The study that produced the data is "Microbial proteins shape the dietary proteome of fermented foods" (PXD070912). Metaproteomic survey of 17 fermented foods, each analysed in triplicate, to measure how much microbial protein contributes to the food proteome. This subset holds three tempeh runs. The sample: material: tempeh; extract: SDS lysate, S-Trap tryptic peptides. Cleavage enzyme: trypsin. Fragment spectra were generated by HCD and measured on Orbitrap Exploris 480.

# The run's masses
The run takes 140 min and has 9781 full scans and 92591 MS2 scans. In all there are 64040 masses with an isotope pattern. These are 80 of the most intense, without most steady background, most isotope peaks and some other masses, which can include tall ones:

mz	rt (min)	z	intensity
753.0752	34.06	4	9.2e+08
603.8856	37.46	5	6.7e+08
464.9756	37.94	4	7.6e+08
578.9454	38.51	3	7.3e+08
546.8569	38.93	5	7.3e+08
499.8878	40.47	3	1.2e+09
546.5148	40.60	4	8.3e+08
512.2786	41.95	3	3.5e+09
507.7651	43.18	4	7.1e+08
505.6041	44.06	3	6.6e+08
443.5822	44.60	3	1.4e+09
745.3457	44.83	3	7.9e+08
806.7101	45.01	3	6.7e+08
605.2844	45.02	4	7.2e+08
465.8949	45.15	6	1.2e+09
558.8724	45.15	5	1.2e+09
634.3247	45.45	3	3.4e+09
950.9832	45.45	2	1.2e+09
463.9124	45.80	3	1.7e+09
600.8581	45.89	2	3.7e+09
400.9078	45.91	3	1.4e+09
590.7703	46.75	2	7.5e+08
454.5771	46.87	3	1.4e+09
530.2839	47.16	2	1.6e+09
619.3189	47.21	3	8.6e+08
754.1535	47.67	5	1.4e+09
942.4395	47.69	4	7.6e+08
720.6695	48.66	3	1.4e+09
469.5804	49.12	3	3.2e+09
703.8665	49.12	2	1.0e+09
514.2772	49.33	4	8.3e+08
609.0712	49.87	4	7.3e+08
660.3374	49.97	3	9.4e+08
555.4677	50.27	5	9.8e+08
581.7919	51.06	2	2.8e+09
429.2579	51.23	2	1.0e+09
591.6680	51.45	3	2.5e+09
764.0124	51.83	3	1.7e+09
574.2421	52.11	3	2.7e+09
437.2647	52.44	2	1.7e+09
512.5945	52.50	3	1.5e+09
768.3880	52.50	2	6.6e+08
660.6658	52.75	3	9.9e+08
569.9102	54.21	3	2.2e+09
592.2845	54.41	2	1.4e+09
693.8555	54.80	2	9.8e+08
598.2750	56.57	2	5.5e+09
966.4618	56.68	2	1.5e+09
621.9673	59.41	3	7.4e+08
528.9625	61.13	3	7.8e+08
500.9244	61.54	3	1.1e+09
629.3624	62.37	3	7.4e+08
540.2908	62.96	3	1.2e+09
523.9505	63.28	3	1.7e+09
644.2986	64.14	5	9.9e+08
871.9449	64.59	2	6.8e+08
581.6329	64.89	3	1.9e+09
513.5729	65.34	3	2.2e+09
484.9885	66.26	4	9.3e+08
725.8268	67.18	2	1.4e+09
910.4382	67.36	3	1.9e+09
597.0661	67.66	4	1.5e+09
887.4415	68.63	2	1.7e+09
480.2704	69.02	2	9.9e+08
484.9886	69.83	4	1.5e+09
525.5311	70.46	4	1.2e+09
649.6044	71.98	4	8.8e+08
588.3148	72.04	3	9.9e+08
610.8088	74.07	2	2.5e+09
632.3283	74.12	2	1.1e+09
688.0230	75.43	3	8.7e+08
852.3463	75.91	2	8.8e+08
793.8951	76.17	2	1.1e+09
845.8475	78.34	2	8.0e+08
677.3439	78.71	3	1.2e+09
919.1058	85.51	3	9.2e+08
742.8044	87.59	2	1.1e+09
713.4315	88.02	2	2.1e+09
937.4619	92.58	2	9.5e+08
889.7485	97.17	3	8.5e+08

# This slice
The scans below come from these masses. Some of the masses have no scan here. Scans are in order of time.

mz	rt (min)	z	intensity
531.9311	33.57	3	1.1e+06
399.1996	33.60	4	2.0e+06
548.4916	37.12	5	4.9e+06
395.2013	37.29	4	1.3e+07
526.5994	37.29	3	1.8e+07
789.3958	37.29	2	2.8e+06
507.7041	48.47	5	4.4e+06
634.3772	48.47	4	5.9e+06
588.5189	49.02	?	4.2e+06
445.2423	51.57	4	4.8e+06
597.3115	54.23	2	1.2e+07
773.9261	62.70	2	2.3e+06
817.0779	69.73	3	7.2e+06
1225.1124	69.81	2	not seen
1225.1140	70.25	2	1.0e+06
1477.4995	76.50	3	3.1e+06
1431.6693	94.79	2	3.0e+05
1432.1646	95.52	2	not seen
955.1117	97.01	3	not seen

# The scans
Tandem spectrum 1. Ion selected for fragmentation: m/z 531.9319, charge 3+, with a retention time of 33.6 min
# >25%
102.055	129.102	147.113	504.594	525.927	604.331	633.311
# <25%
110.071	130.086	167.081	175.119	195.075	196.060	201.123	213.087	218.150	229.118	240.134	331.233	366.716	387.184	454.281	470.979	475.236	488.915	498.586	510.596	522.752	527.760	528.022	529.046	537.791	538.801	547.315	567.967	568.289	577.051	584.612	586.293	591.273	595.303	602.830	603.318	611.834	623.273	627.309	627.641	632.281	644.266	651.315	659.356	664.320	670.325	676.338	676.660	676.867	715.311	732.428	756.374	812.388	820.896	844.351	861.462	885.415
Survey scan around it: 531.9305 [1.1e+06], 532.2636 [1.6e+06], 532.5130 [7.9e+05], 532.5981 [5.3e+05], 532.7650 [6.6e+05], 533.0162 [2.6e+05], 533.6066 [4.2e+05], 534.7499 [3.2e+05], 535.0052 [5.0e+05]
Assigned peaks: y1 = 147.113, y2 = 218.150, y3 = 331.233, y6 = 604.331, y7 = 732.428, y7++ = 366.716, y8 = 861.462, y11++ = 537.791, y12++ = 595.303, y13++ = 659.356, y14+++ = 488.915, b12++ = 632.281, y1-H2O = 129.102, y1-NH3 = 130.086, y2-NH3 = 201.123, y12-H2O++ = 586.293, b2-CH4SO = 213.087, b6-H2O = 644.266, b7-H2O = 715.311, b8-H2O = 844.351, b12-H2O++ = 623.273, a1 = 102.055, precursor-CH4SO+++ = 510.596, precursor-H2O+++ = 525.927
Proposed peptide: EM[Oxidation]KDAAAEKASDIAK (very high, 99%)

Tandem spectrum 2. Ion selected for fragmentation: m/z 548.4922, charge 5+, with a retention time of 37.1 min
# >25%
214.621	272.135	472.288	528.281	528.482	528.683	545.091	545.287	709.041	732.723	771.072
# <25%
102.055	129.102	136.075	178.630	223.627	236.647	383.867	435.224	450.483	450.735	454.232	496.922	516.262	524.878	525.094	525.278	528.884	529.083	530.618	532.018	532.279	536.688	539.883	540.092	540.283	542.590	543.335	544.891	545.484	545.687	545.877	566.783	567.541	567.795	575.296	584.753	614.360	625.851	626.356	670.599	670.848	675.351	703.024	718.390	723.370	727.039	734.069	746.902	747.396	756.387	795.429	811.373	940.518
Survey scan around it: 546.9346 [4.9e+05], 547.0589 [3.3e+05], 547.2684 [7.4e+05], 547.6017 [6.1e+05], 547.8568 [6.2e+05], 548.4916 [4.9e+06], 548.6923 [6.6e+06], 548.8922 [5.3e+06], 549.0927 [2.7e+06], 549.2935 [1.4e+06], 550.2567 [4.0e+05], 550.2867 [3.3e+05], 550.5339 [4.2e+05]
Assigned peaks: y4 = 472.288, y4++ = 236.647, y6 = 614.360, y10 = 940.518, y13++ = 625.851, y15++ = 718.390, y16++ = 746.902, y17++ = 795.429, y17+++ = 530.618, y24+++ = 771.072, b3++ = 214.621, b4++ = 272.135, b10++ = 575.296, b10+++ = 383.867, b12+++ = 435.224, b13+++ = 454.232, b14+++ = 496.922, b20+++ = 675.351, b23+++ = 756.387, y1-H2O = 102.055, b10-NH3++ = 566.783, precursor-H2O^5 = 544.891, precursor-NH3^5 = 545.091, precursor-NH3^5 isotope = 545.287, precursor-NH3^5 2nd isotope = 545.484, precursor-NH3^5 3rd isotope = 545.687, y13++ isotope = 626.356
Proposed peptide: RRDDAPRPGQPGGQGPRPAGTAAPVRT (high, 90%)

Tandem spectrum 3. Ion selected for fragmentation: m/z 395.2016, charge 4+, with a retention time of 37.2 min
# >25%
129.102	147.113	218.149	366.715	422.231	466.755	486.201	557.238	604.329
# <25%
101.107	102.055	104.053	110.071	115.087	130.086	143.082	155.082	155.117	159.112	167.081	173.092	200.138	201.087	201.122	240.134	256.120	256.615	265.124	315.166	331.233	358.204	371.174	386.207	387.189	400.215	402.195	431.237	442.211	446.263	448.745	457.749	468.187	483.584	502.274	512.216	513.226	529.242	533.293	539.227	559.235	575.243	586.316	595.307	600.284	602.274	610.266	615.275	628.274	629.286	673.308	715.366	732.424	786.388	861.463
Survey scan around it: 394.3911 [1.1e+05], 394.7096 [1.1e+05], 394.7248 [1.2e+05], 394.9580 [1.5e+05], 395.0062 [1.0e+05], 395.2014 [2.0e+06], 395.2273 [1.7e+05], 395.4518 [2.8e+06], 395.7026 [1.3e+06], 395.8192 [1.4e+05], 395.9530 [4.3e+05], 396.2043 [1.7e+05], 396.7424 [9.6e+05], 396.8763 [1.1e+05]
Compared with scan 1, this peptide measures about 16.00 Da lighter. Recurring here: that scan's y1, y2, y3, y6, y7, y7++, y8 and y12++. Shifted by that mass, divided by the ion's charge: scan 1's y14+++ to 483.584.
Assigned peaks: y1 = 147.113, y2 = 218.149, y3 = 331.233, y4 = 446.263, y5 = 533.293, y6 = 604.329, y7 = 732.424, y7++ = 366.715, y8 = 861.463, y8++ = 431.237, y9++ = 466.755, y10++ = 502.274, y12++ = 595.307, y14+++ = 483.584, b5 = 575.243, y1-H2O = 129.102, y1-NH3 = 130.086, y2-H2O = 200.138, y2-NH3 = 201.122, y6-H2O = 586.316, y7-NH3++ = 358.204, y8-H2O++ = 422.231, y9-H2O++ = 457.749, b3-H2O = 371.174, b4-H2O = 486.201, b5-H2O = 557.238, b6-H2O = 628.274, b12-H2O++ = 615.275, a1 = 102.055, internal AA-CO = 115.087, internal AA = 143.082, internal AE-CO = 173.092, internal AE = 201.087, internal KDA = 315.166, internal ASDI = 387.189, internal AAEK = 400.215, internal KASD = 402.195, Imm-K = 101.107, Imm-M = 104.053
Proposed peptide: EMKDAAAEKASDIAK (very high, 99%)

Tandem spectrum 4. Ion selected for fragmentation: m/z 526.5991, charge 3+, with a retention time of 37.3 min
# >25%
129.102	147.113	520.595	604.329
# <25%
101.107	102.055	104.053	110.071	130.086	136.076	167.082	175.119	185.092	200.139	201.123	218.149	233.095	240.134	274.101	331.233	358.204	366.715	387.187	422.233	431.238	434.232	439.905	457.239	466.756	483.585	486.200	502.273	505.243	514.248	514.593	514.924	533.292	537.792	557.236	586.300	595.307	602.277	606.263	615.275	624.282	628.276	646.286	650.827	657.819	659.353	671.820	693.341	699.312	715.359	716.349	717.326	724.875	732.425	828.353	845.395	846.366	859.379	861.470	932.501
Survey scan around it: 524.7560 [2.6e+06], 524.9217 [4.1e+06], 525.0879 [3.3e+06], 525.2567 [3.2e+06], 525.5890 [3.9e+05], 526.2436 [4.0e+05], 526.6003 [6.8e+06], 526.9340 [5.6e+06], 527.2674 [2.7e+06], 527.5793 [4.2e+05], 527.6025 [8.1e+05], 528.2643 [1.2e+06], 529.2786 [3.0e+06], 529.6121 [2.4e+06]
The same neutral mass as scan 3, in a different charge state and at about the same time. Recurring here: scan 3's y7, y7++, y8, y8++, y9++, y10++, y12++ and y14+++.
Assigned peaks: y1 = 147.113, y2 = 218.149, y3 = 331.233, y5 = 533.292, y6 = 604.329, y7 = 732.425, y7++ = 366.715, y8 = 861.470, y8++ = 431.238, y9 = 932.501, y9++ = 466.756, y10++ = 502.273, y11++ = 537.792, y12++ = 595.307, y13++ = 659.353, y13+++ = 439.905, y14++ = 724.875, y14+++ = 483.585, b6 = 646.286, b7 = 717.326, b8 = 846.366, b12++ = 624.282, b14++ = 716.349, y1-H2O = 129.102, y1-NH3 = 130.086, y2-H2O = 200.139, y2-NH3 = 201.123, y7-NH3++ = 358.204, y8-H2O++ = 422.233, y12-H2O++ = 586.300, b4-H2O = 486.200, b5-H2O = 557.236, b6-H2O = 628.276, b7-H2O = 699.312, b8-H2O = 828.353, b10-H2O++ = 514.248, b12-H2O++ = 615.275, b13-H2O++ = 671.820, a1 = 102.055, a2 = 233.095, precursor-H2O+++ = 520.595, internal ASD = 274.101, internal ASDI = 387.187, Imm-K = 101.107, Imm-M = 104.053
Proposed peptide: EMKDAAAEKASDIAK (very high, 99%)

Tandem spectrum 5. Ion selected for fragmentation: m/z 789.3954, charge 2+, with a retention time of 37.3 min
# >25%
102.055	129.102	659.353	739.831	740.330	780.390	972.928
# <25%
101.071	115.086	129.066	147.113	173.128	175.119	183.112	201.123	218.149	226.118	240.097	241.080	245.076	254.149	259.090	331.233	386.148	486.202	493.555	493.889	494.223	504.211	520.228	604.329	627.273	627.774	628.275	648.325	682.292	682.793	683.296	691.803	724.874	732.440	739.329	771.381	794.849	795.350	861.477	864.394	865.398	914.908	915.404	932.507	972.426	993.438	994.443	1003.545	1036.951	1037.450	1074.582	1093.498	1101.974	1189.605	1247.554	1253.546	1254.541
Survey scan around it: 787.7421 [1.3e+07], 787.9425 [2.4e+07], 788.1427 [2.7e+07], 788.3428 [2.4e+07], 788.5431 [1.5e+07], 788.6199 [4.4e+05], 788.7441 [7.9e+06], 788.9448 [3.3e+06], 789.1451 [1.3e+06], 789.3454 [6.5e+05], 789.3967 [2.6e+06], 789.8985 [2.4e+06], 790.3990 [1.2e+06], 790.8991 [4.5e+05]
The same neutral mass as scan 4, in a different charge state and at about the same time. The peaks in common include scan 4's y1, y2, y3, y6, y9, y13++ and y14++.
Assigned peaks: y1 = 147.113, y2 = 218.149, y3 = 331.233, y6 = 604.329, y9 = 932.507, y10 = 1003.545, y11 = 1074.582, y12 = 1189.605, y13++ = 659.353, y14++ = 724.874, b4 = 504.211, b12 = 1247.554, y1-H2O = 129.102, y2-NH3 = 201.123, b4-H2O = 486.202, b6-H2O = 628.275, a1 = 102.055, precursor-H2O++ = 780.390
Proposed peptide: EMKDAAAEKASDIAK (very high, 99%)

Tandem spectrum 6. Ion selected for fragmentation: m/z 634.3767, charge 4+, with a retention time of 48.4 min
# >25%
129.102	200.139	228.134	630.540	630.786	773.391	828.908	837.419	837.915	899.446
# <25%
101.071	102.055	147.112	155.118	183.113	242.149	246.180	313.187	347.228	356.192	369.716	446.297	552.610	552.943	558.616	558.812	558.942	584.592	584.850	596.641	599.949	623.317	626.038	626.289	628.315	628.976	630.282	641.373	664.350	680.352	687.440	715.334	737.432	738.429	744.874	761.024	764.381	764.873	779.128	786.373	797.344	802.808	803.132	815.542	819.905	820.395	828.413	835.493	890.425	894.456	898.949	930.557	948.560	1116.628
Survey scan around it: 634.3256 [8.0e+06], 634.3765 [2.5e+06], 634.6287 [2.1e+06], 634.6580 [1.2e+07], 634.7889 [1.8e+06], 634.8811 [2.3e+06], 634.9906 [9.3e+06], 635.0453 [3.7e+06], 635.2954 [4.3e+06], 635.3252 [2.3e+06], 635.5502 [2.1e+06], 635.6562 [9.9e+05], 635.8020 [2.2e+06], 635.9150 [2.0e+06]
Assigned peaks: y6 = 641.373, y7 = 738.429, y7++ = 369.716, y9 = 948.560, y16++ = 835.493, y22+++ = 779.128, y23+++ = 802.808, b2 = 200.139, b7 = 737.432, b2-NH3 = 183.113, internal AQL = 313.187, Imm-Q = 101.071
Proposed peptide: KAPAQQIKPAQLPSKPLPPAQAVR (high, 90%)
Probable second peptide in the scan: NLQGENEGEDKGAIVTVK, charge 3, m/z 634.33; its peaks: y1 = 147.112, b2 = 228.134, y2 = 246.180, y3 = 347.228, b3 = 356.192, y4 = 446.297, y7 = 687.440, y8 = 815.542, y11 = 1116.628

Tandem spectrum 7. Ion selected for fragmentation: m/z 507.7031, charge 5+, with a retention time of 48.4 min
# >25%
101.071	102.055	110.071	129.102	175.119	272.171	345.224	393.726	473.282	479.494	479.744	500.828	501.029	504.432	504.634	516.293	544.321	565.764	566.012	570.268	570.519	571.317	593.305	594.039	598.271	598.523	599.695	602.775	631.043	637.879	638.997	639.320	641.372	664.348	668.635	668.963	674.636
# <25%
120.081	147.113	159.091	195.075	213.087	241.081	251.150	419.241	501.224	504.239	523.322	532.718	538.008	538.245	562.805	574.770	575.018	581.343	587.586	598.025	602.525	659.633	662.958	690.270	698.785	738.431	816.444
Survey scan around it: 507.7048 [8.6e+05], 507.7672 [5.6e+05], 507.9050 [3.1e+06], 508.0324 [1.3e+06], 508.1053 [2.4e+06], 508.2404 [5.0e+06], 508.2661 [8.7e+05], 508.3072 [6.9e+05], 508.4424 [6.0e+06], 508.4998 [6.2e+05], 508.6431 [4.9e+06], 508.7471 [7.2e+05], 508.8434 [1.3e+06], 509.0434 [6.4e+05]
Assigned peaks: y1 = 175.119, y3 = 345.224, y4 = 473.282, y5 = 544.321, y6 = 641.372, y7 = 738.431, b11++ = 581.343, b12++ = 637.879, b17+++ = 599.695, Imm-Q = 101.071
Proposed peptide: KAPAQQIKPAQLPSKPLPPAQAVR (high, 90%)

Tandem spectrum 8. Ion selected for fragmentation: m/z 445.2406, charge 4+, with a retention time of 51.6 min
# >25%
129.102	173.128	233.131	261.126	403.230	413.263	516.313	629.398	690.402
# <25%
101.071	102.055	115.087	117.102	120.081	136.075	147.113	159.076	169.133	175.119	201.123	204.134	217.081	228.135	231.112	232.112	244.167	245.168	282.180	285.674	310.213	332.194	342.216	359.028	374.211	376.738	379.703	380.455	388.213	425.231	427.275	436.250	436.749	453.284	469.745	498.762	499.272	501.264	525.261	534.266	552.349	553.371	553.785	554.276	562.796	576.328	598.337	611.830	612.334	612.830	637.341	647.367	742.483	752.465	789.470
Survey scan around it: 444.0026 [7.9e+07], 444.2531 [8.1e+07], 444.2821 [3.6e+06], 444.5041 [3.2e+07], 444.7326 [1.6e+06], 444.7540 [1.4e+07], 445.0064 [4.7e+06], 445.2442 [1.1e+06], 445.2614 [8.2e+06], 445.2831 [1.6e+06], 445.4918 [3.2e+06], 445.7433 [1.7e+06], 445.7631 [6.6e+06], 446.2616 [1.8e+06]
Assigned peaks: y1 = 175.119, y4 = 576.328, y5 = 647.367, y6++ = 388.213, y7++ = 469.745, y8++ = 534.266, b5 = 598.337, y6-NH3++ = 379.703, y8-H2O++ = 525.261, a2 = 232.112, Imm-Q = 101.071, Imm-E = 102.055, Imm-Y = 136.075
Proposed peptide: C[Carbamidomethyl]VKPLLEYQAC[Carbamidomethyl]IKR (high, 90%)

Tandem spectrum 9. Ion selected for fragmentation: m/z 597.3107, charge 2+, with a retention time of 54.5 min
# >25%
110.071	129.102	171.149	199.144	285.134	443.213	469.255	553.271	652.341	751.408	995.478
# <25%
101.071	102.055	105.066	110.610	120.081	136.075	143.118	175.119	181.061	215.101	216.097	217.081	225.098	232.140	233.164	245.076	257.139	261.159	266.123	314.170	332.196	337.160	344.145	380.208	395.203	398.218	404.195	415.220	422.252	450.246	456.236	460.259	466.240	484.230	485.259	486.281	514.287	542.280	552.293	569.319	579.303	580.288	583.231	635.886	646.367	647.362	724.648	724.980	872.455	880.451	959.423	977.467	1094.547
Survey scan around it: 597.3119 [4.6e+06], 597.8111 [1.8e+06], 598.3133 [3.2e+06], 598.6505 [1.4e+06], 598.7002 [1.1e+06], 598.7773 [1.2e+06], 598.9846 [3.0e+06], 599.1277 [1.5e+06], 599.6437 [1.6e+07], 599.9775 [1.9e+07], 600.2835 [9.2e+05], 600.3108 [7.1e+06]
Assigned peaks: y1 = 175.119, y2 = 232.140, y3 = 395.203, y4 = 466.240, y5 = 553.271, y6 = 652.341, y7 = 751.408, y8 = 880.451, y9 = 995.478, y10 = 1094.547, b2 = 199.144, b3 = 314.170, b4 = 443.213, b5 = 542.280, y9-H2O = 977.467, a2 = 171.149, a4 = 415.220, a5 = 514.287, internal VD = 215.101, internal DE-CO = 217.081, internal DE = 245.076, internal VDE = 344.145, Imm-E = 102.055, Imm-Y = 136.075
Proposed peptide: VVDEVVSAYGR (very high, 99%)

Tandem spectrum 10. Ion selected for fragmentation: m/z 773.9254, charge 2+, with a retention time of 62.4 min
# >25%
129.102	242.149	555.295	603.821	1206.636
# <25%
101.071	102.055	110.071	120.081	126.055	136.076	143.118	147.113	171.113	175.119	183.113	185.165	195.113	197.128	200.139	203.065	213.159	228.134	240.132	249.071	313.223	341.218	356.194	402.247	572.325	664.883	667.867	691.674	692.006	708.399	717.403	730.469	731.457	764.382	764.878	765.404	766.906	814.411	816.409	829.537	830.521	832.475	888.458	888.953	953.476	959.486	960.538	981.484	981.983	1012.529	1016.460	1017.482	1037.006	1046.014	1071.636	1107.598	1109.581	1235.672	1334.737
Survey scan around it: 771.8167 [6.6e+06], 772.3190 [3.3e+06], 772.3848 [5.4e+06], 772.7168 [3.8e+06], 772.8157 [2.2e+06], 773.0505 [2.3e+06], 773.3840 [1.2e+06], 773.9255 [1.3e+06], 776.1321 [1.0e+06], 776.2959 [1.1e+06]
Assigned peaks: y1 = 147.113, y8 = 816.409, y10 = 1012.529, y11 = 1109.581, y11++ = 555.295, y12 = 1206.636, y12++ = 603.821, b2 = 171.113, b3 = 242.149, b4 = 341.218, y1-H2O = 129.102, a2 = 143.118, a4 = 313.223, internal PP = 195.113, internal VP = 197.128, internal PAA = 240.132, Imm-E = 102.055
Proposed peptide: AVAVPPPVPAAAEETK (high, 90%)

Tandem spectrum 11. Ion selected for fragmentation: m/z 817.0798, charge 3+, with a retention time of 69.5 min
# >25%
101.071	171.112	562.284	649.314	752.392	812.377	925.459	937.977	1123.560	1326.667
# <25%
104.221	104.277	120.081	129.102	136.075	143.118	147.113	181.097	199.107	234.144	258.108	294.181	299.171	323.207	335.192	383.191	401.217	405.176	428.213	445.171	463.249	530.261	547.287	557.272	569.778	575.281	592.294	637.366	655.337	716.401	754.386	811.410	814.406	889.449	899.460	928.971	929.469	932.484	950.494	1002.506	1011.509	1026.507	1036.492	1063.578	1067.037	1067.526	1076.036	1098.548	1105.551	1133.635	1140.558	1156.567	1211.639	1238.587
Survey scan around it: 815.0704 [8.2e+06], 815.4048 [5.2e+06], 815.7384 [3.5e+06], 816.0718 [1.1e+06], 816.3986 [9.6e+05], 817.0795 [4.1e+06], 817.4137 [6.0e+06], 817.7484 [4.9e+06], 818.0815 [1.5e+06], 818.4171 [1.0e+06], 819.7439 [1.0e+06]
Assigned peaks: y1 = 147.113, y2 = 234.144, y3 = 335.192, y4 = 463.249, y5 = 592.294, y6 = 649.314, y7 = 812.377, y8 = 925.459, y9 = 1026.507, y10 = 1123.560, y10++ = 562.284, y11 = 1238.587, y16++ = 889.449, y17++ = 937.977, y18++ = 1011.509, y19++ = 1076.036, b2 = 171.112, b3 = 299.171, b4 = 428.213, b5 = 575.281, b10 = 1098.548, b11 = 1211.639, b12 = 1326.667, b17++ = 929.469, y1-H2O = 129.102, y10-H2O = 1105.551, y17-H2O++ = 928.971, y18-H2O++ = 1002.506, y19-NH3++ = 1067.526, b5-H2O = 557.272, a2 = 143.118, a5 = 547.287, precursor-NH3+++ = 811.410, internal PT-H2O = 181.097, internal PT = 199.107, internal QE = 258.108, internal PPK = 323.207, internal QEF = 405.176, internal PPKSNL = 637.366, internal PKSNLD = 655.337, Imm-Q = 101.071, Imm-F = 120.081, Imm-Y = 136.075
Proposed peptide: GLQEFPPKSNLDPTIYGEQTSK (very high, 99%)

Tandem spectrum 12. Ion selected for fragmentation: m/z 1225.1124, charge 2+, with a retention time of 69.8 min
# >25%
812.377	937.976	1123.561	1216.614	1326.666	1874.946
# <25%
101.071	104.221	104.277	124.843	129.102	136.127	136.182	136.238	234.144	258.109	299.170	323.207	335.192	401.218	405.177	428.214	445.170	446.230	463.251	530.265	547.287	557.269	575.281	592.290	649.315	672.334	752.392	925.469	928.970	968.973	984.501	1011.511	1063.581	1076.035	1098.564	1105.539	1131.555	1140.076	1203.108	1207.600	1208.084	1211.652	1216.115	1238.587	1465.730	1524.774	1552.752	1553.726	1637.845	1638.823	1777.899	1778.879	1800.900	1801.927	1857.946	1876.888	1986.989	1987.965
The same neutral mass as scan 11, in a different charge state and at about the same time. Shared peaks include that scan's y6, y7, y8, y10, y11, y17++, y18++ and y19++.
Assigned peaks: y2 = 234.144, y3 = 335.192, y4 = 463.251, y5 = 592.290, y6 = 649.315, y7 = 812.377, y8 = 925.469, y10 = 1123.561, y11 = 1238.587, y13 = 1465.730, y14 = 1552.752, y16 = 1777.899, y17 = 1874.946, y17++ = 937.976, y18++ = 1011.511, y19++ = 1076.035, y20++ = 1140.076, b3 = 299.170, b4 = 428.214, b5 = 575.281, b6 = 672.334, b9 = 984.501, b10 = 1098.564, b11 = 1211.652, b12 = 1326.666, b14 = 1524.774, b15 = 1637.845, b16 = 1800.900, b17 = 1857.946, b18 = 1986.989, y1-H2O = 129.102, y4-NH3 = 446.230, y10-H2O = 1105.539, y17-H2O++ = 928.970, y20-NH3++ = 1131.555, b5-H2O = 557.269, a5 = 547.287, precursor-H2O++ = 1216.115, precursor-NH3++ = 1216.614, internal QE = 258.109, internal PPK = 323.207, internal QEF = 405.177, Imm-Q = 101.071
Proposed peptide: GLQEFPPKSNLDPTIYGEQTSK (very high, 99%)

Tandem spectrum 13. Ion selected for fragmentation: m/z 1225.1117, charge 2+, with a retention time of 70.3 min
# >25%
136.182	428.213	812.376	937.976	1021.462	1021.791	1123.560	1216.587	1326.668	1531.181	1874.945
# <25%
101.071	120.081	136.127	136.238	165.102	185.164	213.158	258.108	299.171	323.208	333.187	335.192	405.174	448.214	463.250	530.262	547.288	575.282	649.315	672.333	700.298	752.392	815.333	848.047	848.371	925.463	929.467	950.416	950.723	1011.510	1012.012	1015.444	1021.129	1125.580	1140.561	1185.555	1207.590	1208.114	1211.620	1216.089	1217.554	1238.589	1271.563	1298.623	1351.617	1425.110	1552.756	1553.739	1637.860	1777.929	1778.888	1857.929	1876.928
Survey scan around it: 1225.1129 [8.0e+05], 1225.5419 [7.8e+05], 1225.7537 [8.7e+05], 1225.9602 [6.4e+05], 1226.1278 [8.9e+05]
The same precursor as scan 12 and at about the same time. Shared peaks include that scan's y7, y8, y10, y11, y14, y17, y17++ and y18++.
Assigned peaks: y3 = 335.192, y4 = 463.250, y6 = 649.315, y7 = 812.376, y8 = 925.463, y10 = 1123.560, y11 = 1238.589, y14 = 1552.756, y17 = 1874.945, y17++ = 937.976, y18++ = 1011.510, b3 = 299.171, b4 = 428.213, b5 = 575.282, b6 = 672.333, b12 = 1326.668, b15 = 1637.860, b17 = 1857.929, b17++ = 929.467, a5 = 547.288, internal QE = 258.108, internal PPK = 323.208, internal QEF = 405.174, Imm-Q = 101.071, Imm-F = 120.081, y18++ isotope = 1012.012
Proposed peptide: GLQEFPPKSNLDPTIYGEQTSK (very high, 99%)

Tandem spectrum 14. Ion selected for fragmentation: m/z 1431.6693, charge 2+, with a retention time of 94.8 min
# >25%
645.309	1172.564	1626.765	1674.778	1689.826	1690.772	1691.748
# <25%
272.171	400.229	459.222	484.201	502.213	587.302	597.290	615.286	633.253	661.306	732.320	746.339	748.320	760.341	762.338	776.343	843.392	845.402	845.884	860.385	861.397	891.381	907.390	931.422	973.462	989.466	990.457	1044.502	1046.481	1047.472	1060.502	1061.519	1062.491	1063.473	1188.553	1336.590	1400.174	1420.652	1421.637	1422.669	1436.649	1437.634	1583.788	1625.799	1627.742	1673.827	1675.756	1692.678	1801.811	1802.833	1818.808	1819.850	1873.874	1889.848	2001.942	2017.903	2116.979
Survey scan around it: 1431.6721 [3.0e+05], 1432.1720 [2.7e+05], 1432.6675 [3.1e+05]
Assigned peaks: y2 = 272.171, y3 = 400.229, y6 = 645.309, y7 = 760.341, y8 = 891.381, y9 = 990.457, y10 = 1047.472, y13 = 1421.637, y16 = 1690.772, y16++ = 845.884, y17 = 1818.808, y18 = 1889.848, y19 = 2017.903, y20 = 2116.979, b5 = 502.213, b6 = 615.286, b7 = 746.339, b8 = 845.402, b9 = 973.462, b10 = 1044.502, b11 = 1172.564, y17-NH3 = 1801.811, b5-H2O = 484.201, b6-H2O = 597.290, a6 = 587.302, precursor-H2O++ = 1422.669, internal DLMV = 459.222
Proposed peptide: ISGEDLMVQAQP[Oxidation]GVTC[Carbamidomethyl]LGVMN[Deamidated]GGMQPR (moderate, 70%); ISGEDLMVQAQPGVTC[Carbamidomethyl]LGVM[Oxidation]N[Deamidated]GGMQPR (very low, 20%); ISGEDLMVQAQPGVTC[Carbamidomethyl]LGVMN[Deamidated]GGM[Oxidation]QPR (very low, 5%)

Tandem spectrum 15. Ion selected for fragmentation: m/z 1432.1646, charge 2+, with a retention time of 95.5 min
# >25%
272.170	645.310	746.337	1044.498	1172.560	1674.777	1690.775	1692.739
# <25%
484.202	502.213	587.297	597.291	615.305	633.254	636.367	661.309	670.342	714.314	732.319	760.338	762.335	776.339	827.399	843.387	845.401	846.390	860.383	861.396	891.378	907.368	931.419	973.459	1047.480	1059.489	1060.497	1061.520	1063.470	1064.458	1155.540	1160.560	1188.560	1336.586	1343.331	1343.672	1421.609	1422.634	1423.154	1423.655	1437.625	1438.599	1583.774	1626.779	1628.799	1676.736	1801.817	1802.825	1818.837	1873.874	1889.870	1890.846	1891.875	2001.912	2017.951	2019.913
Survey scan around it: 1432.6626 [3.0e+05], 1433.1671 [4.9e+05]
Assigned peaks: y2 = 272.170, y6 = 645.310, y7 = 760.338, y8 = 891.378, y10 = 1047.480, y11 = 1160.560, y13 = 1421.609, y16 = 1674.777, y17 = 1802.825, y18 = 1873.874, y19 = 2001.912, b5 = 502.213, b6 = 615.305, b7 = 762.335, b8 = 861.396, b10 = 1060.497, b11 = 1188.560, y22-NH3++ = 1172.560, b5-H2O = 484.202, b6-H2O = 597.291, b8-H2O = 843.387, precursor-H2O++ = 1422.634, precursor-NH3++ = 1423.154, precursor-NH3++ isotope = 1423.655
Proposed peptide: ISGEDLM[Oxidation]VQAQPGVTC[Carbamidomethyl]LGVMN[Deamidated]GGMQPR picked at isotope +1 (high, 90%)

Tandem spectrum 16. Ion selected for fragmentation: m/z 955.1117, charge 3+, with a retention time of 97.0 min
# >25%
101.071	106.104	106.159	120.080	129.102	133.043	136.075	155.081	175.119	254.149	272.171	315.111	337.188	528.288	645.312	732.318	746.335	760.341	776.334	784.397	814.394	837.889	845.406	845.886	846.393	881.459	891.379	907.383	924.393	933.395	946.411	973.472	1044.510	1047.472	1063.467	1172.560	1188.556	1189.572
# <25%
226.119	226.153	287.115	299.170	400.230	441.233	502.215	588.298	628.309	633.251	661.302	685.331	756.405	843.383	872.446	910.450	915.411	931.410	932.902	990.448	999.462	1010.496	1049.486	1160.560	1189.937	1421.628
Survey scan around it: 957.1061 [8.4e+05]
Assigned peaks: y1 = 175.119, y2 = 272.171, y3 = 400.230, y5 = 588.298, y6 = 645.312, y7 = 760.341, y8 = 891.379, y9 = 990.448, y10 = 1047.472, y11 = 1160.560, y13 = 1421.628, y16++ = 837.889, b5 = 502.215, b11 = 1188.556, y22-NH3++ = 1172.560, b8-H2O = 843.383, internal PGV = 254.149, internal VQA = 299.170, internal PGVTC[Carbamidomethyl]L = 628.309, Imm-Q = 101.071, Imm-C(cam) = 133.043
Proposed peptide: ISGEDLM[Oxidation]VQAQPGVTC[Carbamidomethyl]LGVMN[Deamidated]GGMQPR picked at isotope +1 (moderate, 75%); ISGEDLMVQ[Deamidated]AQP[Oxidation]GVTC[Carbamidomethyl]LGVMN[Deamidated]GGMQPR (very low, 15%)

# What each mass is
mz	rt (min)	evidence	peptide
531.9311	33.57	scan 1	EM[Oxidation]KDAAAEKASDIAK
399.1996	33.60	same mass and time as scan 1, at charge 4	EM[Oxidation]KDAAAEKASDIAK
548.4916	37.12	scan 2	RRDDAPRPGQPGGQGPRPAGTAAPVRT
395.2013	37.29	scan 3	EMKDAAAEKASDIAK
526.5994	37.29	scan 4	EMKDAAAEKASDIAK
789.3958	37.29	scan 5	EMKDAAAEKASDIAK
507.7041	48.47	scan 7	KAPAQQIKPAQLPSKPLPPAQAVR
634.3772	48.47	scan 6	KAPAQQIKPAQLPSKPLPPAQAVR
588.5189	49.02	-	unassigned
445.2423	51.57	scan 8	C[Carbamidomethyl]VKPLLEYQAC[Carbamidomethyl]IKR
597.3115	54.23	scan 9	VVDEVVSAYGR
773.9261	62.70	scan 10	AVAVPPPVPAAAEETK
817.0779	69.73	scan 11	GLQEFPPKSNLDPTIYGEQTSK
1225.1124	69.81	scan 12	GLQEFPPKSNLDPTIYGEQTSK
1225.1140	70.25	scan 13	GLQEFPPKSNLDPTIYGEQTSK
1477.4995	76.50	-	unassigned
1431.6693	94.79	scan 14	ISGEDLMVQAQP[Oxidation]GVTC[Carbamidomethyl]LGVMN[Deamidated]GGMQPR (site uncertain)
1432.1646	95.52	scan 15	ISGEDLM[Oxidation]VQAQPGVTC[Carbamidomethyl]LGVMN[Deamidated]GGMQPR picked at isotope +1
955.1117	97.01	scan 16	ISGEDLM[Oxidation]VQAQPGVTC[Carbamidomethyl]LGVMN[Deamidated]GGMQPR picked at isotope +1 (modification uncertain)